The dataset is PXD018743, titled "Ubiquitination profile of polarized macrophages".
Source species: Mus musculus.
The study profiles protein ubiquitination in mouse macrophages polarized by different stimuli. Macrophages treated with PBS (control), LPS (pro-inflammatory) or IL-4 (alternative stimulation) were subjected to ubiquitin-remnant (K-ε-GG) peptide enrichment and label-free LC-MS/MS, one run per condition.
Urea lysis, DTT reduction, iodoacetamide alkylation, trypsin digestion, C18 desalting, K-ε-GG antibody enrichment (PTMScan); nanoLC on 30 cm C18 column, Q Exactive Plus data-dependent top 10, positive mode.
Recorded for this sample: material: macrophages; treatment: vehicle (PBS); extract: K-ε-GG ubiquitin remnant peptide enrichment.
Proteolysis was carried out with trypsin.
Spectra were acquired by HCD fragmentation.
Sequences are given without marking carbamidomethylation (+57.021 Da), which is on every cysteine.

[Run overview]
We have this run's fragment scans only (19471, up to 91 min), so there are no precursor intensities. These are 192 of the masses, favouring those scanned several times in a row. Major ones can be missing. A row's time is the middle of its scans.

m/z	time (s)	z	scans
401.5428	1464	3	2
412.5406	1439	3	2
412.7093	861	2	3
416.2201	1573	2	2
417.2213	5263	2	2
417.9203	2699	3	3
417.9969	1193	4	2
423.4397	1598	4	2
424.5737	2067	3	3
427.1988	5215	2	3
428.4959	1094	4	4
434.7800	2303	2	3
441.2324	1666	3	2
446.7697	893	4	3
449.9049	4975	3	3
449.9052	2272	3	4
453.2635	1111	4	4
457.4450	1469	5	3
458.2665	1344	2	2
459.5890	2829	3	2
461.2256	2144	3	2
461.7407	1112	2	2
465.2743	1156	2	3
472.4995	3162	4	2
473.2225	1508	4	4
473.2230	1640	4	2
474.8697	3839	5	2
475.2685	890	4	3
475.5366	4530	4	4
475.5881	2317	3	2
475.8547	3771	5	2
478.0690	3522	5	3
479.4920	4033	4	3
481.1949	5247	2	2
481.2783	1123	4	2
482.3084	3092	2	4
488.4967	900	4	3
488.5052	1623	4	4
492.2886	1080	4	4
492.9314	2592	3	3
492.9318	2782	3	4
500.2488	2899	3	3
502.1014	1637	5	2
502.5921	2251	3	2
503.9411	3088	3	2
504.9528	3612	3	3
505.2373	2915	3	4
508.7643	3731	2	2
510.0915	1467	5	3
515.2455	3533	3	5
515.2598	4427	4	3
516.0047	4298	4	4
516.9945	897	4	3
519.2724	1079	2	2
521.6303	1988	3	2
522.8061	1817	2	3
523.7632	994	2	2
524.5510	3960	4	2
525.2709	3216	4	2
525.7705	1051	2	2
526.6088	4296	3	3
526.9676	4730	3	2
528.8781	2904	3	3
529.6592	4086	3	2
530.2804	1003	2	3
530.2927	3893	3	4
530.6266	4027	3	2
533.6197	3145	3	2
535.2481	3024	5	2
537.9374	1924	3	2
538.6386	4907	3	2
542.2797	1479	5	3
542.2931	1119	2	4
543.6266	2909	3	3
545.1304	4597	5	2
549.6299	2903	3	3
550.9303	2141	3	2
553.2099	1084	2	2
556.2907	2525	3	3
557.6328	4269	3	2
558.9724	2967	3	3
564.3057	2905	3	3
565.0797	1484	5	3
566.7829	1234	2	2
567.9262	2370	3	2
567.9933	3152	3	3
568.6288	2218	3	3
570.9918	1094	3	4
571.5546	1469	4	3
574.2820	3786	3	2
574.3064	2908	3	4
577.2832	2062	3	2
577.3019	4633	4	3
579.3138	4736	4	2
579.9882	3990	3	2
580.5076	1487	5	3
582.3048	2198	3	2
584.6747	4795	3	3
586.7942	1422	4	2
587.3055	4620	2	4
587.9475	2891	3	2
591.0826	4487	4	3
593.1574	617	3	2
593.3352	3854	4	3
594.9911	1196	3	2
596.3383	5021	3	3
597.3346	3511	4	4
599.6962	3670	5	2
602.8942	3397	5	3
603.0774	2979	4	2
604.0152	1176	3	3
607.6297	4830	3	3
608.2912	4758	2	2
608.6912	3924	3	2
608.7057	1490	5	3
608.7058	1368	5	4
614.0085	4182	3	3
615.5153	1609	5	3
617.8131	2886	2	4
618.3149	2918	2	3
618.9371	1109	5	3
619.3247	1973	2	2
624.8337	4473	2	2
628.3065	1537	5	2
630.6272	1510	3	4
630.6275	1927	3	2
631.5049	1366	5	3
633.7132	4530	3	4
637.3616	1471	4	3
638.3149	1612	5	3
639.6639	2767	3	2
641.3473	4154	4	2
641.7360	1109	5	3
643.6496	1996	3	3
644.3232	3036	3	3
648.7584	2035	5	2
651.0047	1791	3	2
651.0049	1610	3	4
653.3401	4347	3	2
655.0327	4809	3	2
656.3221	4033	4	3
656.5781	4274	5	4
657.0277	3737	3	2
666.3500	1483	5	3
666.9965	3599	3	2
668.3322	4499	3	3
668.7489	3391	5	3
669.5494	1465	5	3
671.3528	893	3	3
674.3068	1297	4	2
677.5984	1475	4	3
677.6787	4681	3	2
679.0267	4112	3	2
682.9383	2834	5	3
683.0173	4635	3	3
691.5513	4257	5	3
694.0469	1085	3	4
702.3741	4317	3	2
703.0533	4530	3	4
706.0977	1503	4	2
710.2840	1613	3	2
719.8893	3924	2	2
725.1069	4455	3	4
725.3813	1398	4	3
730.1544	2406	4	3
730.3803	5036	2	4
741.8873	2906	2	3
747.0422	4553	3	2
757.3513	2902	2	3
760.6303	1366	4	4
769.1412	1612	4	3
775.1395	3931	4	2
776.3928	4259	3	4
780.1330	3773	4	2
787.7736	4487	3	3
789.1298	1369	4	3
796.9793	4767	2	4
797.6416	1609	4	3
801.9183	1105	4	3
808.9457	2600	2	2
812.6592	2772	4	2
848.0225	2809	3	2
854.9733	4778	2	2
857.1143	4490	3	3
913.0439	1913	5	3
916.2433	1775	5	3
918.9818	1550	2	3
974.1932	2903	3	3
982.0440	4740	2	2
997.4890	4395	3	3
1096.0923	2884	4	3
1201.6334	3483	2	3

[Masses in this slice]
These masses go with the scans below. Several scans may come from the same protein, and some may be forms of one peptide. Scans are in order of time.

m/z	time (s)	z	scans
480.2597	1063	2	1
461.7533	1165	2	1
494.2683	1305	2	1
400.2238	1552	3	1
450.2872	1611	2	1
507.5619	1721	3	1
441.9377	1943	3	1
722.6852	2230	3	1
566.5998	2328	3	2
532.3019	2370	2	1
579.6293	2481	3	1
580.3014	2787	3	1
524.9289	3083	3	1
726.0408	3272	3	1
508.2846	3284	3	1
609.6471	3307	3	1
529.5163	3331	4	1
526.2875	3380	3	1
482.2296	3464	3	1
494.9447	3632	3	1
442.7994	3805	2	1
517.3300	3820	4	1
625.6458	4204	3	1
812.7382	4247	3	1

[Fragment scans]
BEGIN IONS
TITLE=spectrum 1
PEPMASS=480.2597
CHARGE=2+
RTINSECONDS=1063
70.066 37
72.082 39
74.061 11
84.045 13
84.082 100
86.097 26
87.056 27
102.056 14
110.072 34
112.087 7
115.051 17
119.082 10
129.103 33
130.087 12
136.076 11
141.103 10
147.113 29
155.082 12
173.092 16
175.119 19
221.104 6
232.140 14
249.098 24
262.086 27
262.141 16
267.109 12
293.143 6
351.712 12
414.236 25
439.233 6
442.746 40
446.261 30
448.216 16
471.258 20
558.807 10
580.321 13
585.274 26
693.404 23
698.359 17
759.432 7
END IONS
Assignments: {"K-NH3 immonium": 84.082, "y1-H2O+": 129.103, "y4+": 446.261, "y1+": 147.113, "L/I immonium": 86.097, "precursor-H2O++": 471.258, "a2+": 173.092, "y2+": 262.141, "a1+": 102.056, "E-H2O immonium": 84.045, "y1-NH3+": 130.087, "y6+": 759.432}
Peptide: EAAK(gg)ALDK
Estimated confidence: 70%
Protein: Small ribosomal subunit protein eS12 (Rps12, P63323), if the peptide is right

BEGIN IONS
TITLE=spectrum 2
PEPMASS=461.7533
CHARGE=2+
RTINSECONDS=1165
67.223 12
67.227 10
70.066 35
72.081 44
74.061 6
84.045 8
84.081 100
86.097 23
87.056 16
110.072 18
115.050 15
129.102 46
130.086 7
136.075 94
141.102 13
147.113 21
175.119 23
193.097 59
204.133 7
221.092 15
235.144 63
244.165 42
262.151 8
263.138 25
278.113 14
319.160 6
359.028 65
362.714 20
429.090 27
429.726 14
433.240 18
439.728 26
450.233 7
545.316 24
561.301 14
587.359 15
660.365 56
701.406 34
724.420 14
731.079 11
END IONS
Assignments: {"K-NH3 immonium": 84.081, "Y immonium": 136.075, "a2+": 235.144, "y5+": 660.365, "y1-H2O+": 129.102, "V immonium": 72.081, "b2+": 263.138, "y1+": 147.113, "y4+": 561.301, "y1-NH3+": 130.086, "y2+": 204.133, "y3+": 319.160}
Peptide: YVVK(gg)DGK
Estimated confidence: 99%
Protein: Cytosolic purine 5'-nucleotidase (Nt5c2, Q3V1L4)

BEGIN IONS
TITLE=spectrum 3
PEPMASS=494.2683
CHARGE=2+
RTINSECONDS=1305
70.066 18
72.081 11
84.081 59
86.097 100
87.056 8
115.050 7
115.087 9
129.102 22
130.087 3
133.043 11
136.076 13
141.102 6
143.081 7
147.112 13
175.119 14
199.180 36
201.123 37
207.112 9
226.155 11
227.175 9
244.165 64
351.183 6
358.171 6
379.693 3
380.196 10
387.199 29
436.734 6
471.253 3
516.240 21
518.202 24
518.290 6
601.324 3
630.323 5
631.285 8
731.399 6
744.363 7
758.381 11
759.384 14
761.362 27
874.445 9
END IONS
Assignments: {"L/I immonium": 86.097, "y2+": 244.165, "K-NH3 immonium": 84.081, "a2+": 199.180, "b3+": 387.199, "y5+": 761.362, "internal CK(gg)D": 518.202, "y1-H2O+": 129.102, "P immonium": 70.066, "y1+": 147.112, "C(cam) immonium": 133.043, "y2-H2O+": 226.155, "b2+": 227.175, "y6+": 874.445, "internal LCK(gg)D": 631.285, "b5+": 744.363, "internal K(gg)D": 358.171, "y1-NH3+": 130.087, "y4+": 601.324}
Peptide: LLCK(gg)DPK
Estimated confidence: 99%
Protein: Ribosomal protein S6 kinase alpha-4 (Rps6ka4, Q9Z2B9)

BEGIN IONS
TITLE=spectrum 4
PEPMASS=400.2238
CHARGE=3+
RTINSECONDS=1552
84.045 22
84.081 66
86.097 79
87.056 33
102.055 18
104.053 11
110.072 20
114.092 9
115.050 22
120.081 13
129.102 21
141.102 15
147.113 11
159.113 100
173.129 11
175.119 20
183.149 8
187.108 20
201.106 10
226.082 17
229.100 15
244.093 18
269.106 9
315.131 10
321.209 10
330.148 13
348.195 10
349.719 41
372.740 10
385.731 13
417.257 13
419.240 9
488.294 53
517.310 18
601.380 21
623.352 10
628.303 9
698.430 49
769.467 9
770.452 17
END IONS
Assignments: {"a2+": 159.113, "L/I immonium": 86.097, "y3+": 488.294, "y5+": 698.430, "y5++": 349.719, "N immonium": 87.056, "E-H2O immonium": 84.045, "y4+": 601.380, "y1+": 175.119, "b2+": 187.108, "internal EN": 244.093, "E immonium": 102.055, "internal EN-H2O": 226.082, "y2+": 417.257, "internal ENA": 315.131, "y6+": 769.467}
Peptide: SVENAPLAK(gg)R
Estimated confidence: 99%
Protein: Ribosomal protein S6 kinase alpha-4 (Rps6ka4, Q9Z2B9)

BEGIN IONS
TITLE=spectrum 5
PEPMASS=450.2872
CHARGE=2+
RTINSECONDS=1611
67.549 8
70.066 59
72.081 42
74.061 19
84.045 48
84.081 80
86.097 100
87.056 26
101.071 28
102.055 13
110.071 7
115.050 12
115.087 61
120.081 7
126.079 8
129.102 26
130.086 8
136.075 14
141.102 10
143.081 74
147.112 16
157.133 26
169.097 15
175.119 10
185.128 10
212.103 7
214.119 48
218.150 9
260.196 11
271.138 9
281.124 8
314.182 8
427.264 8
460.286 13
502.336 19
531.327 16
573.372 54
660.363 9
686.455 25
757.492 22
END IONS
Assignments: {"L/I immonium": 86.097, "K-NH3 immonium": 84.081, "b2+": 143.081, "a2+": 115.087, "y4+": 573.372, "b3+": 214.119, "y1-H2O+": 129.102, "internal AL-CO": 157.133, "y5+": 686.455, "y6+": 757.492, "y3+": 502.336, "y1+": 147.112, "y2+": 260.196, "internal AL": 185.128, "internal LAK(gg)": 427.264, "internal AK(gg)": 314.182, "y1-NH3+": 130.086}
Peptide: AAALAK(gg)IK
Estimated confidence: 99%
Protein: Centromere/kinetochore protein zw10 homolog (Zw10, O54692)

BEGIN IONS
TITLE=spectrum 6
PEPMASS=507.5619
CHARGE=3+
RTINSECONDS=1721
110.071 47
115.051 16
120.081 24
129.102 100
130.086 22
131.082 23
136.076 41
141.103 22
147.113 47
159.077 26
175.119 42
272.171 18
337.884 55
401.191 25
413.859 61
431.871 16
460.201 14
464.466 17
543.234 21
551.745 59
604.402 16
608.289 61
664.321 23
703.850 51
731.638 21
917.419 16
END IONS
Assignments: {"y8++": 608.289, "y7++": 551.745, "H immonium": 110.071, "y1+": 175.119, "b2+": 159.077, "y5++": 401.191, "a2+": 131.082, "y4+": 664.321, "y7-NH3++": 543.234}
Peptide: GTM(ox)IWDHCK(gg)SR
Estimated confidence: 90%
Protein: Pleckstrin homology domain-containing family M member 3 (Plekhm3, Q8BM47)

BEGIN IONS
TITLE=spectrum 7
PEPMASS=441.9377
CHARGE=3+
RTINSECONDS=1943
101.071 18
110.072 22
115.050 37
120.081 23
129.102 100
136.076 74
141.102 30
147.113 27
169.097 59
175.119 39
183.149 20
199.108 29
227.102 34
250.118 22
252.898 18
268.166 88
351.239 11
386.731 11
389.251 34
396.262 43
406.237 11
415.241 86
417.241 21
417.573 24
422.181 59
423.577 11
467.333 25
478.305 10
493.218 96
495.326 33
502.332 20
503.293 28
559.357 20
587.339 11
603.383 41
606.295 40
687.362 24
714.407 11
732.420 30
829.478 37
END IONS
Assignments: {"y1-H2O+": 129.102, "internal VPA": 268.166, "y6++": 415.241, "b4+": 396.262, "y4+": 603.383, "y6+": 829.478, "y2+": 389.251, "b5+": 495.326, "y5+": 732.420, "y1+": 147.113, "a5+": 467.333, "y3+": 502.332, "y6-H2O++": 406.237, "y5-H2O+": 714.407, "b5-NH3+": 478.305}
Peptide: KVPAVPETLK(gg)K
Estimated confidence: 95%
Protein: Large ribosomal subunit protein uL30 (Rpl7, P14148)

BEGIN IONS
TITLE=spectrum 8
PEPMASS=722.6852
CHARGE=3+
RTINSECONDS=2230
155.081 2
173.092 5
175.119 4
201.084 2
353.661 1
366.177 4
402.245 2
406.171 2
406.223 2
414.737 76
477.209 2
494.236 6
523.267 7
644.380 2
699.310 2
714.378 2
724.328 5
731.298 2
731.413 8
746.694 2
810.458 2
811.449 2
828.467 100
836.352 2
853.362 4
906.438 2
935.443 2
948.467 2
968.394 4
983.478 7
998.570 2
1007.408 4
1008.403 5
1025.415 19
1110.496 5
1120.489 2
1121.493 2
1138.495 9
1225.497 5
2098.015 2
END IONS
Assignments: {"y6+": 828.467, "y6++": 414.737, "y5+": 731.413, "y18++": 983.478, "internal PGPNGA": 494.236, "a2+": 173.092, "b13+": 1225.497, "y1+": 175.119, "internal PGPN": 366.177, "y5-NH3+": 714.378, "y8+": 998.570, "y16++": 906.438, "internal PG": 155.081, "y4+": 644.380, "y6-H2O+": 810.458, "y3+": 402.245, "y6-NH3++": 406.223, "b2+": 201.084, "y6-NH3+": 811.449}
Peptide: EAPGPNGATEEDGIPSK(gg)VQR
Estimated confidence: 90%
Protein: Choline-phosphate cytidylyltransferase A (Pcyt1a, P49586)

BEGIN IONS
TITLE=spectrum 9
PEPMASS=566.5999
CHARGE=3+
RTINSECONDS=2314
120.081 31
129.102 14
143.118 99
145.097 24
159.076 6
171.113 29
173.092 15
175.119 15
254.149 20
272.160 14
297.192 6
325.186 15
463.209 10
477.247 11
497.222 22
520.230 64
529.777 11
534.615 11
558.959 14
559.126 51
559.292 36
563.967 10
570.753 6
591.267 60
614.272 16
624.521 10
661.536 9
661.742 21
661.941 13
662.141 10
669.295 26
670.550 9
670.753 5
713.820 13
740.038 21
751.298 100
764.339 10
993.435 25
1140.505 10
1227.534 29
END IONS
Assignments: {"y6+": 751.298, "a2+": 143.118, "y4+": 520.230, "y5+": 591.267, "F immonium": 120.081, "b2+": 171.113, "y9+": 1227.534, "y10-H2O++": 669.295, "y7+": 993.435, "internal TA-CO": 145.097, "y7++": 497.222, "b3-H2O+": 254.149, "y9++": 614.272, "internal TA": 173.092, "b4-H2O+": 325.186, "y1+": 175.119, "b3+": 272.160, "y11++": 713.820, "internal SFK(gg)": 477.247, "y12++": 764.339, "y3+": 463.209, "y8+": 1140.505, "y8++": 570.753}
Peptide: GLTAQSFK(gg)CAGCQR
Estimated confidence: 99%
Protein: Pleckstrin homology domain-containing family M member 3 (Plekhm3, Q8BM47)

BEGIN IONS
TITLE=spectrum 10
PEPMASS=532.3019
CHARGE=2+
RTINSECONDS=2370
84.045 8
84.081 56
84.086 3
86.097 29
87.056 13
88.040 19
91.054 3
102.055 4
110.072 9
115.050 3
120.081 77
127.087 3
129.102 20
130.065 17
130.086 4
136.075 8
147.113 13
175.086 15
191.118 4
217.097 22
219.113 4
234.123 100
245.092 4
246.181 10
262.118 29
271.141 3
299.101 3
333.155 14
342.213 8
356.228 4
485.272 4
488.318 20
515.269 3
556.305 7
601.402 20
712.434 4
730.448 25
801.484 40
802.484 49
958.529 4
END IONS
Assignments: {"a2+": 234.123, "F immonium": 120.081, "K-NH3 immonium": 84.081, "y6+ iso1": 802.484, "y6+": 801.484, "b2+": 262.118, "L/I immonium": 86.097, "y5+": 730.448, "y4+": 601.402, "y1-H2O+": 129.102, "y3+": 488.318, "b3+": 333.155, "y1+": 147.113, "a1+": 87.056, "y2+": 246.181, "E-H2O immonium": 84.045, "internal K(gg)V": 342.213, "internal AELK(gg)": 556.305, "y1-NH3+": 130.086, "internal FA": 219.113, "b2-NH3+": 245.092, "internal ELK(gg)": 485.272, "y5-H2O+": 712.434, "internal LK(gg)": 356.228, "internal FA-CO": 191.118, "E immonium": 102.055}
Peptide: NFAELK(gg)VK via the M+1 peak
Estimated confidence: 99%
Protein: Large ribosomal subunit protein uL30 (Rpl7, P14148)

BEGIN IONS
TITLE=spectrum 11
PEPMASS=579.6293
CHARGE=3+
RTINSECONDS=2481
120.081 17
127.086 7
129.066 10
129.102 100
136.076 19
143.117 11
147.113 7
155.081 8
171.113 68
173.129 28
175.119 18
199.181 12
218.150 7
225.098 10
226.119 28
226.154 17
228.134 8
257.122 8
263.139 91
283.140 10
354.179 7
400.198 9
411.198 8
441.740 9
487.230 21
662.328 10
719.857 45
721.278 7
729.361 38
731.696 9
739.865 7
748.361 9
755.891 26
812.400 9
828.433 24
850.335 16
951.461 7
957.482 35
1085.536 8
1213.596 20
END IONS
Assignments: {"y2+": 263.139, "b2+": 171.113, "y12++": 719.857, "y5+": 729.361, "y7+": 957.482, "internal PQ": 226.119, "y6+": 828.433, "y4+": 487.230, "y10+": 1213.596, "F immonium": 120.081, "a2+": 143.117, "internal SH": 225.098, "internal GPQ": 283.140, "internal GA": 129.066, "y11-H2O++": 662.328, "y15++": 812.400, "y3+": 400.198, "y13++": 748.361, "internal GP": 155.081, "y8+": 1085.536, "internal AGPQ": 354.179, "internal GP-CO": 127.086}
Peptide: LGAGPQGAQEVK(gg)SHPF
Estimated confidence: 99%
Protein: Ribosomal protein S6 kinase alpha-4 (Rps6ka4, Q9Z2B9)

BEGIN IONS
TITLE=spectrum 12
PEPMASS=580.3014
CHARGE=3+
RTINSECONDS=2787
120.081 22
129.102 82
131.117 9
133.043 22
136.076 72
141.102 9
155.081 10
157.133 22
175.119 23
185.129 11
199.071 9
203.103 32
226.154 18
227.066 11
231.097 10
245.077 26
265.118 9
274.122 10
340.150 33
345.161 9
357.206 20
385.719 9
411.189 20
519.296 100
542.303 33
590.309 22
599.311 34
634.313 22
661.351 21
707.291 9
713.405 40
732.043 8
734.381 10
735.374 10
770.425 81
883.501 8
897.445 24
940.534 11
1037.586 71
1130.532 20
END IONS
Assignments: {"y9++": 519.296, "y6+": 770.425, "y9+": 1037.586, "y5+": 713.405, "y10++": 599.311, "b3-H2O+": 340.150, "b2+": 245.077, "y1+": 175.119, "C(cam) immonium": 133.043, "internal LA-CO": 157.133, "b4-H2O+": 411.189, "y5++": 357.206, "b2-H2O+": 227.066, "internal LA": 185.129, "y8+": 940.534, "internal PG": 155.081, "internal LC": 274.122, "y6++": 385.719, "internal ALC": 345.161}
Peptide: EDLALCPGLGPQK(gg)AR
Estimated confidence: 99%
Protein: DNA excision repair protein ERCC-1 (Ercc1, P07903)

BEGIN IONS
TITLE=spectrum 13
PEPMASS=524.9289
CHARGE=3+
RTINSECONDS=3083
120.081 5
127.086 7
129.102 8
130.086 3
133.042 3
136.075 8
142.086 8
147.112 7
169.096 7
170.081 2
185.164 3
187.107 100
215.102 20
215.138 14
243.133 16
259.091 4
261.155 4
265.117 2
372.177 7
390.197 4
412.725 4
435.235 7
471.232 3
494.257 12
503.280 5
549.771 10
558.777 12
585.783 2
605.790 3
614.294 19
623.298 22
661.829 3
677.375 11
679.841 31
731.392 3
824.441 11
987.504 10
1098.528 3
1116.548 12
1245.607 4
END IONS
Assignments: {"a2+": 187.107, "y9++": 679.841, "y8++": 623.298, "b2+": 215.102, "y8-H2O++": 614.294, "internal IE": 243.133, "internal IE-CO": 215.138, "y6++": 494.257, "y7++": 558.777, "y7+": 1116.548, "y5+": 824.441, "y4+": 677.375, "y6+": 987.504, "y7-H2O++": 549.771, "y1-H2O+": 129.102, "Y immonium": 136.075, "y1+": 147.112, "y3+": 435.235, "internal IEE": 372.177, "F immonium": 120.081, "y5++": 412.725, "internal EE": 259.091, "y1-NH3+": 130.086, "C(cam) immonium": 133.042, "y7-H2O+": 1098.528}
Peptide: DVIEEYFK(gg)CKK
Estimated confidence: 95%
Protein: Small ribosomal subunit protein eS12 (Rps12, P63323)

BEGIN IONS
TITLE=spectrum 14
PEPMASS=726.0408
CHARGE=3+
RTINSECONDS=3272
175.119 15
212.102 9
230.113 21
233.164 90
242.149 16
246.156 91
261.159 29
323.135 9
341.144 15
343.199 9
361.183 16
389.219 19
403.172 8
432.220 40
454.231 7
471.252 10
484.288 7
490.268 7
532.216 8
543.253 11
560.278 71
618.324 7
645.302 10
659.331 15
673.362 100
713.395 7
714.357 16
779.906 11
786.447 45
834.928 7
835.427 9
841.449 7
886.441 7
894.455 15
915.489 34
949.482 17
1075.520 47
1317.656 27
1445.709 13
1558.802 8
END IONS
Assignments: {"y6+": 673.362, "y2+": 246.156, "a2+": 233.164, "y5+": 560.278, "y9+": 1075.520, "y7+": 786.447, "y4+": 432.220, "y8+": 915.489, "b2+": 261.159, "y10+": 1317.656, "internal QT": 230.113, "b3+": 389.219, "y15-H2O++": 949.482, "y3+": 361.183, "y11-H2O++": 714.357, "internal LQ": 242.149, "y10++": 659.331, "y14++": 894.455, "y1+": 175.119, "y11+": 1445.709, "y12++": 779.906, "y5-NH3+": 543.253, "internal K(gg)CEI": 645.302, "internal LQT": 343.199, "internal QT-H2O": 212.102, "y13-NH3++": 835.427, "internal K(gg)CE": 532.216, "y12+": 1558.802, "b6-H2O+": 713.395, "b5+": 618.324, "b4+": 490.268, "internal LQK(gg)": 484.288, "b7-H2O+": 841.449, "y13-H2O++": 834.928}
Peptide: FLQTQLQK(gg)CEILQADAR
Estimated confidence: 99%
Protein: Kelch-like ECH-associated protein 1 (Keap1, Q9Z2X8)

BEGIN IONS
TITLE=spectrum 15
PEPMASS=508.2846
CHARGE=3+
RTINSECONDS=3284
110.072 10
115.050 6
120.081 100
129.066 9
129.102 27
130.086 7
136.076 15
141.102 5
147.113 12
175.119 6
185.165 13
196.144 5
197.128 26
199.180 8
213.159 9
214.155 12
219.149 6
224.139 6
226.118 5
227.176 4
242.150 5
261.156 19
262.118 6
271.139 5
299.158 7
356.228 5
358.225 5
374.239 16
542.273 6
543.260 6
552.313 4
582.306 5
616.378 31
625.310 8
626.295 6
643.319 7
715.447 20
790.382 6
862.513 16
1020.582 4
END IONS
Assignments: {"F immonium": 120.081, "y4+": 616.378, "y1-H2O+": 129.102, "y5+": 715.447, "y2+": 261.156, "y3+": 374.239, "y6+": 862.513, "a2+": 214.155, "y1+": 147.113, "y1-NH3+": 130.086, "b6-H2O+": 643.319, "b7-H2O+": 790.382, "b5-H2O+": 542.273, "internal FN": 262.118, "b5-NH3+": 543.260, "b2-H2O+": 224.139, "y5++": 358.225, "b2+": 242.150, "y3-H2O+": 356.228, "y8+": 1020.582}
Peptide: QIFNGTFVK(gg)LNK
Estimated confidence: 99%
Protein: Large ribosomal subunit protein uL30 (Rpl7, P14148)

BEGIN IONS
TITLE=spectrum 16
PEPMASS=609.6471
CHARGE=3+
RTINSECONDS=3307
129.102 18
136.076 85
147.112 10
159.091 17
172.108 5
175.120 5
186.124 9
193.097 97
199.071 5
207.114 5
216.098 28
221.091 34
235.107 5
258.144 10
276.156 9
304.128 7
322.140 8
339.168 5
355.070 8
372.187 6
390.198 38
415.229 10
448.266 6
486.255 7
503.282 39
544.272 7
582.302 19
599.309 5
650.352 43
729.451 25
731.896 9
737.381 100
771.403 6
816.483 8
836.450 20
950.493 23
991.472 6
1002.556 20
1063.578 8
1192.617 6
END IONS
Assignments: {"y6+": 737.381, "a2+": 193.097, "Y immonium": 136.076, "y5+": 650.352, "y4+": 503.282, "y3+": 390.198, "b2+": 221.091, "y8+": 950.493, "y7+": 836.450, "y1-H2O+": 129.102, "y2-H2O+": 258.144, "y1+": 147.112, "internal TAK(gg)": 415.229, "y2+": 276.156, "b3+": 322.140, "y9+": 1063.578, "b3-H2O+": 304.128, "internal TAK(gg)E": 544.272, "y4-NH3+": 486.255, "y10+": 1192.617, "y3-H2O+": 372.187, "internal SF": 235.107, "internal SF-CO": 207.114}
Peptide: GYTAK(gg)ELNVSFINEK
Estimated confidence: 99%
Protein: Choline-phosphate cytidylyltransferase A (Pcyt1a, P49586) (or a close relative)

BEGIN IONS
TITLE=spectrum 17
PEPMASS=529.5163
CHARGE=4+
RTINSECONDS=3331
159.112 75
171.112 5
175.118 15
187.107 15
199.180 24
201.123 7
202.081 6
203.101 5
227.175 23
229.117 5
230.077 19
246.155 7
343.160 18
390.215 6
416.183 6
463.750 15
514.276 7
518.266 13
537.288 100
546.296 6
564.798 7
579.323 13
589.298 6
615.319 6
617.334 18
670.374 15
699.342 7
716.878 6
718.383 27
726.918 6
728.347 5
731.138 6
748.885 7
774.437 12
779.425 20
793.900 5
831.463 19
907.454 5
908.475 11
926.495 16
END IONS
Assignments: {"y5+": 537.288, "a2+": 159.112, "internal LL-CO": 199.180, "internal LL": 227.175, "y6+": 779.425, "internal ND": 230.077, "internal NDL": 343.160, "y7+": 926.495, "y1+": 175.118, "y7++": 463.750, "b2+": 187.107, "internal DL-CO": 201.123, "y9++": 564.798, "y8++": 514.276, "y2+": 246.155, "b4+": 416.183, "y10++": 615.319, "y6++": 390.215, "internal ND-CO": 202.081, "y13++": 793.900, "internal DL": 229.117, "internal TT": 203.101, "y12-H2O++": 728.347}
Peptide: SVNDLLDETTTFK(gg)PGHAR
Estimated confidence: 99%
Protein: Pleckstrin homology domain-containing family M member 3 (Plekhm3, Q8BM47)

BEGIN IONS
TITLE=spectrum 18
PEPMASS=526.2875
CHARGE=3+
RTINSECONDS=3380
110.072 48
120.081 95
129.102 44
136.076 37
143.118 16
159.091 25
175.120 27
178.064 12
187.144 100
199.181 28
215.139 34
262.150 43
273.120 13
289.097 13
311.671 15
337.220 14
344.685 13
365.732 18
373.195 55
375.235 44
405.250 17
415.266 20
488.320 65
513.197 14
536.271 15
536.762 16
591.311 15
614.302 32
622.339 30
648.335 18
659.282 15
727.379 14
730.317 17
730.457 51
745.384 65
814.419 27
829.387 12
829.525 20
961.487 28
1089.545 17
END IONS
Assignments: {"F immonium": 120.081, "y4+": 488.320, "y5+": 730.457, "y3+": 375.235, "y2+": 262.150, "y1+": 175.120, "y6+": 829.525, "y6++": 415.266, "y5++": 365.732, "b7-H2O+": 730.317, "b9-NH3++": 536.762, "b6-H2O+": 659.282, "b5-NH3+": 513.197, "b3+": 273.120, "b8-H2O+": 829.387}
Peptide: QSGQEFAVK(gg)ILSR
Estimated confidence: 99%
Protein: Ribosomal protein S6 kinase alpha-4 (Rps6ka4, Q9Z2B9)
Probable co-eluting peptide: TLLCQFSLGAHSSR, 3+, precursor 526.27. Ions: b2+ 215.139, y6+ 614.302, y8+ 814.419, y9+ 961.487, y10+ 1089.545

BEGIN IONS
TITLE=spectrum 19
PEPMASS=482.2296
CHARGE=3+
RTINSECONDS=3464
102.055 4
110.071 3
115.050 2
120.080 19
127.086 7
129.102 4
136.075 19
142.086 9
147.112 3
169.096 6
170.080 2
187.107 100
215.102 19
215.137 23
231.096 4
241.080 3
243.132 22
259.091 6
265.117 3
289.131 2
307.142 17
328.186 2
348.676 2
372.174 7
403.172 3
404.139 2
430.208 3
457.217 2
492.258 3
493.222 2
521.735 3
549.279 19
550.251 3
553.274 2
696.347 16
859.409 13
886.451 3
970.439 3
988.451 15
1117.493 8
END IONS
Against scan 13, this peptide measures about 128.10 Da lighter. The peaks in common include scan 13's b2+ and y1+. Shifted by that mass, divided by the ion's charge: scan 13's y3+ to 307.142 (y2+ here), y4+ to 549.279 (y3+ here), y5+ to 696.347 (y4+ here), y5++ to 348.676 (y4++ here), y6+ to 859.409 (y5+ here).
Assignments: {"a2+": 187.107, "internal IE-CO": 215.137, "internal IE": 243.132, "y3+": 549.279, "Y immonium": 136.075, "b2+": 215.102, "F immonium": 120.080, "y2+": 307.142, "y4+": 696.347, "y6+": 988.451, "y5+": 859.409, "y7+": 1117.493, "internal IEE": 372.174, "internal EE": 259.091, "y1-H2O+": 129.102, "E immonium": 102.055, "internal EE-CO": 231.096, "y7-H2O++": 550.251, "y1+": 147.112, "y6-H2O+": 970.439, "internal EE-H2O": 241.080, "y5++": 430.208, "internal K(gg)C": 403.172, "internal YFK(gg)": 553.274, "b3+": 328.186, "y2-H2O+": 289.131, "y4++": 348.676}
Peptide: DVIEEYFK(gg)CK
Estimated confidence: 99%
Protein: Small ribosomal subunit protein eS12 (Rps12, P63323)

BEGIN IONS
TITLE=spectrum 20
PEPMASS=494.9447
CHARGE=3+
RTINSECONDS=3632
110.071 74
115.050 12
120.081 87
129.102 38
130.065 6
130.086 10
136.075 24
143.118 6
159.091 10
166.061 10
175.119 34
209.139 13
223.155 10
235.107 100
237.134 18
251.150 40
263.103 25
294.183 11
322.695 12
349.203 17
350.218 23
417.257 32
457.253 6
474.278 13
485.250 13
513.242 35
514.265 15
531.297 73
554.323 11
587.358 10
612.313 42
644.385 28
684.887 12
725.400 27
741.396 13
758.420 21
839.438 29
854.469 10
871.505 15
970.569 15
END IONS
Assignments: {"a2+": 235.107, "F immonium": 120.081, "H immonium": 110.071, "y3+": 531.297, "b5+": 612.313, "internal LH": 251.150, "b4+": 513.242, "y1+": 175.119, "y2+": 417.257, "b7+": 839.438, "y4+": 644.385, "b6+": 725.400, "b2+": 263.103, "internal LHV": 350.218, "y5+": 758.420, "internal HV": 237.134, "y7+": 970.569, "y6+": 871.505, "y3-NH3+": 514.265, "y5-NH3+": 741.396, "a4+": 485.250, "internal HV-CO": 209.139, "y4++": 322.695, "y8++": 554.323, "internal LH-CO": 223.155, "y6-NH3+": 854.469}
Peptide: DFLHVLNLNK(gg)R
Estimated confidence: 99%
Protein: Nuclear prelamin A recognition factor (Narf, Q9CYQ7)

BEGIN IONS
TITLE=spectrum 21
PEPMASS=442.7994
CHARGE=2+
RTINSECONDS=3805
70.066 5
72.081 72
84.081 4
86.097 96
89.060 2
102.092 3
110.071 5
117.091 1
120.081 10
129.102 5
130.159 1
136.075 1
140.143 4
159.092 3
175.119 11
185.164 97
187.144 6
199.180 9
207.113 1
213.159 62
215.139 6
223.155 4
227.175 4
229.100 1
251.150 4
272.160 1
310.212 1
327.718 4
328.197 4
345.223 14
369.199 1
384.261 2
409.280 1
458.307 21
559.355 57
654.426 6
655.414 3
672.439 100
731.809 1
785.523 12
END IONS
Assignments: {"y6+": 672.439, "a2+": 185.164, "L/I immonium": 86.097, "V immonium": 72.081, "b2+": 213.159, "y5+": 559.355, "y4+": 458.307, "y3+": 345.223, "y7+": 785.523, "y1+": 175.119, "internal LL-CO": 199.180, "internal LT-CO": 187.144, "internal LT": 215.139, "y6-H2O+": 654.426, "internal LL": 227.175, "y6-H2O++": 327.718, "y3-NH3+": 328.197, "y6-NH3+": 655.414, "y7-H2O++": 384.261, "b4-H2O+": 409.280, "internal TLG": 272.160}
Peptide: VLLTLGIR
Estimated confidence: 98%
Protein: Cell cycle and apoptosis regulator protein 2 (Ccar2, Q8VDP4)

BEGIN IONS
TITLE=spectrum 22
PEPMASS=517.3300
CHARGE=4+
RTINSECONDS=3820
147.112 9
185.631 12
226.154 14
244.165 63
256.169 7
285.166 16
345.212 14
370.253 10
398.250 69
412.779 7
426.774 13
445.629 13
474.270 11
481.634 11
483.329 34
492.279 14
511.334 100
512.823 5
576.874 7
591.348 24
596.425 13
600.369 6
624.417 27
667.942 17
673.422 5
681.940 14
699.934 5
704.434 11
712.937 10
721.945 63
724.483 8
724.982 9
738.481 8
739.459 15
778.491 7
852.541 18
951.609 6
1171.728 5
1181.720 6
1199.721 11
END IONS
Assignments: {"b4+": 511.334, "b3+": 398.250, "y12++": 721.945, "y2+": 244.165, "b5+": 624.417, "y5+": 591.348, "b14-H2O++": 852.541, "b2+": 285.166, "internal PFRKPL": 739.459, "y3+": 345.212, "y4+": 492.279, "b11++": 681.940, "y2-H2O+": 226.154, "a5+": 596.425, "y4-H2O+": 474.270, "y6+": 704.434, "y12+++": 481.634, "y12-H2O++": 712.937, "a3+": 370.253, "y1+": 147.112, "b12++": 738.481, "b9++": 576.874, "b4++": 256.169, "y13++": 778.491, "y11++": 673.422, "b8++": 512.823}
Peptide: RQILLPFRKPLIVFTPK
Estimated confidence: 99%
Protein: 2-oxoglutarate dehydrogenase complex component E1 (Ogdh, Q60597)

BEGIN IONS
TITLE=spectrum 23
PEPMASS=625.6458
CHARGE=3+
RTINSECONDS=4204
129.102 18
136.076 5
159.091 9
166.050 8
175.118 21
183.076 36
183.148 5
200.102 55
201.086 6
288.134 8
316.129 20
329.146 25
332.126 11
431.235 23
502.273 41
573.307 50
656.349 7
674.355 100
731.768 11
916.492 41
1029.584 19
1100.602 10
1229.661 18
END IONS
Assignments: {"y7+": 674.355, "b2+": 200.102, "y6+": 573.307, "y5+": 502.273, "y8+": 916.492, "b2-NH3+": 183.076, "b3+": 329.146, "y4+": 431.235, "y1+": 175.118, "internal EW": 316.129, "y9+": 1029.584, "y11+": 1229.661, "internal MEA": 332.126, "y10+": 1100.602, "W immonium": 159.091, "internal EW-CO": 288.134, "y7-H2O+": 656.349, "internal EA": 201.086}
Peptide: AQEWMEALK(gg)TAANAAR
Estimated confidence: 99%
Protein: Pleckstrin homology domain-containing family M member 3 (Plekhm3, Q8BM47)

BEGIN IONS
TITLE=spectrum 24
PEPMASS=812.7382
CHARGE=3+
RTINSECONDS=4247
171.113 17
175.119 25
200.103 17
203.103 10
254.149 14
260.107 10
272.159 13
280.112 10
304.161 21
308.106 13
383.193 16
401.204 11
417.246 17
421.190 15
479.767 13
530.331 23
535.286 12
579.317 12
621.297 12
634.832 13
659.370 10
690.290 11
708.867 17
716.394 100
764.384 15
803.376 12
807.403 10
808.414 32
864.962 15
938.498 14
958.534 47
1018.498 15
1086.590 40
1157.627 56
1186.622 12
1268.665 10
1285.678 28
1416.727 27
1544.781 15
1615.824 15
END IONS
Assignments: {"y6+": 716.394, "y9+": 1157.627, "y7+": 958.534, "y8+": 1086.590, "y13++": 808.414, "y10+": 1285.678, "y11+": 1416.727, "y1+": 175.119, "y4+": 530.331, "y2+": 304.161, "b2+": 171.113, "y11++": 708.867, "y3+": 417.246, "internal AQ": 200.103, "b4-H2O+": 383.193, "internal CFL": 421.190, "y12-NH3++": 764.384, "y12+": 1544.781, "y13+": 1615.824, "y16++": 1018.498, "y14++": 864.962, "b3-H2O+": 254.149, "y15++": 938.498, "b3+": 272.159, "internal CF": 308.106, "y10-NH3++": 634.832, "y7++": 479.767, "b7-H2O+": 803.376, "y8-NH3++": 535.286, "y9++": 579.317, "b4+": 401.204, "b6-H2O+": 690.290, "internal QM": 260.107, "y5+": 659.370, "y10-NH3+": 1268.665, "internal CF-CO": 280.112}
Peptide: LGTECFLAQMQAQK(gg)GELLER
Estimated confidence: 99%
Protein: Centromere/kinetochore protein zw10 homolog (Zw10, O54692)

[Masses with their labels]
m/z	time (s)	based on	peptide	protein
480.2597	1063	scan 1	EAAK(gg)ALDK (uncertain)	Rps12, if the peptide is right
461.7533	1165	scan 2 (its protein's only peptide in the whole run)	YVVK(gg)DGK	Nt5c2 (rests on one peptide)
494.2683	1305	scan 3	LLCK(gg)DPK	Rps6ka4
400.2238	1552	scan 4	SVENAPLAK(gg)R	Rps6ka4
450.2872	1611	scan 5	AAALAK(gg)IK	Zw10
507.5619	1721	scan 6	GTM(ox)IWDHCK(gg)SR	Plekhm3
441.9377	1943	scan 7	KVPAVPETLK(gg)K	Rpl7
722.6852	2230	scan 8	EAPGPNGATEEDGIPSK(gg)VQR	Pcyt1a
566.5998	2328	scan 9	GLTAQSFK(gg)CAGCQR	Plekhm3
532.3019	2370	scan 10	NFAELK(gg)VK via the M+1 peak	Rpl7
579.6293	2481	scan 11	LGAGPQGAQEVK(gg)SHPF	Rps6ka4
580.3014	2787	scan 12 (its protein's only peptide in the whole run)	EDLALCPGLGPQK(gg)AR	Ercc1 (rests on one peptide)
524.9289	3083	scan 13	DVIEEYFK(gg)CKK	Rps12
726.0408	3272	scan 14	FLQTQLQK(gg)CEILQADAR	Keap1
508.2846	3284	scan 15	QIFNGTFVK(gg)LNK	Rpl7
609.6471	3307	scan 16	GYTAK(gg)ELNVSFINEK	Pcyt1a (or a close relative)
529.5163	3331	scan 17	SVNDLLDETTTFK(gg)PGHAR	Plekhm3
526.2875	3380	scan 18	QSGQEFAVK(gg)ILSR	Rps6ka4
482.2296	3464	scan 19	DVIEEYFK(gg)CK	Rps12
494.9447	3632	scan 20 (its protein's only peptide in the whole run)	DFLHVLNLNK(gg)R	Narf (rests on one peptide)
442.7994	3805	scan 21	VLLTLGIR	Ccar2
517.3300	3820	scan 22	RQILLPFRKPLIVFTPK	Ogdh
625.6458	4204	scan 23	AQEWMEALK(gg)TAANAAR	Plekhm3
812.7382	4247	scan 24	LGTECFLAQMQAQK(gg)GELLER	Zw10

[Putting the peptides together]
- Scans 3, 4, 11 and 18: 4 peptides of Ribosomal protein S6 kinase alpha-4 (Rps6ka4, Q9Z2B9). These scans cover residues 276-282, 285-300, 432-444 and 721-730 of its 773 residues.
- Scans 5 and 24: 2 peptides of Centromere/kinetochore protein zw10 homolog (Zw10, O54692). These scans cover residues 584-603 and 772-779 of its 779 residues.
- Scans 6, 9, 17 and 23: 4 peptides of Pleckstrin homology domain-containing family M member 3 (Plekhm3, Q8BM47). These scans cover residues 69-79, 132-149, 444-459 and 506-519 of its 761 residues.
- Scans 7, 10 and 15: 3 peptides of Large ribosomal subunit protein uL30 (Rpl7, P14148). These scans cover residues 32-42, 46-53 and 138-149 of its 270 residues.
- Scans 8 and 16: 2 peptides of Choline-phosphate cytidylyltransferase A (Pcyt1a, P49586). These scans cover residues 17-36 and 224-238 of its 367 residues. 1 of the peptides could also come from a close relative.
- Scans 13 and 19: 2 peptides of Small ribosomal subunit protein eS12 (Rps12, P63323). These scans cover residues 122-132 of its 132 residues. Scan 1 may belong here too.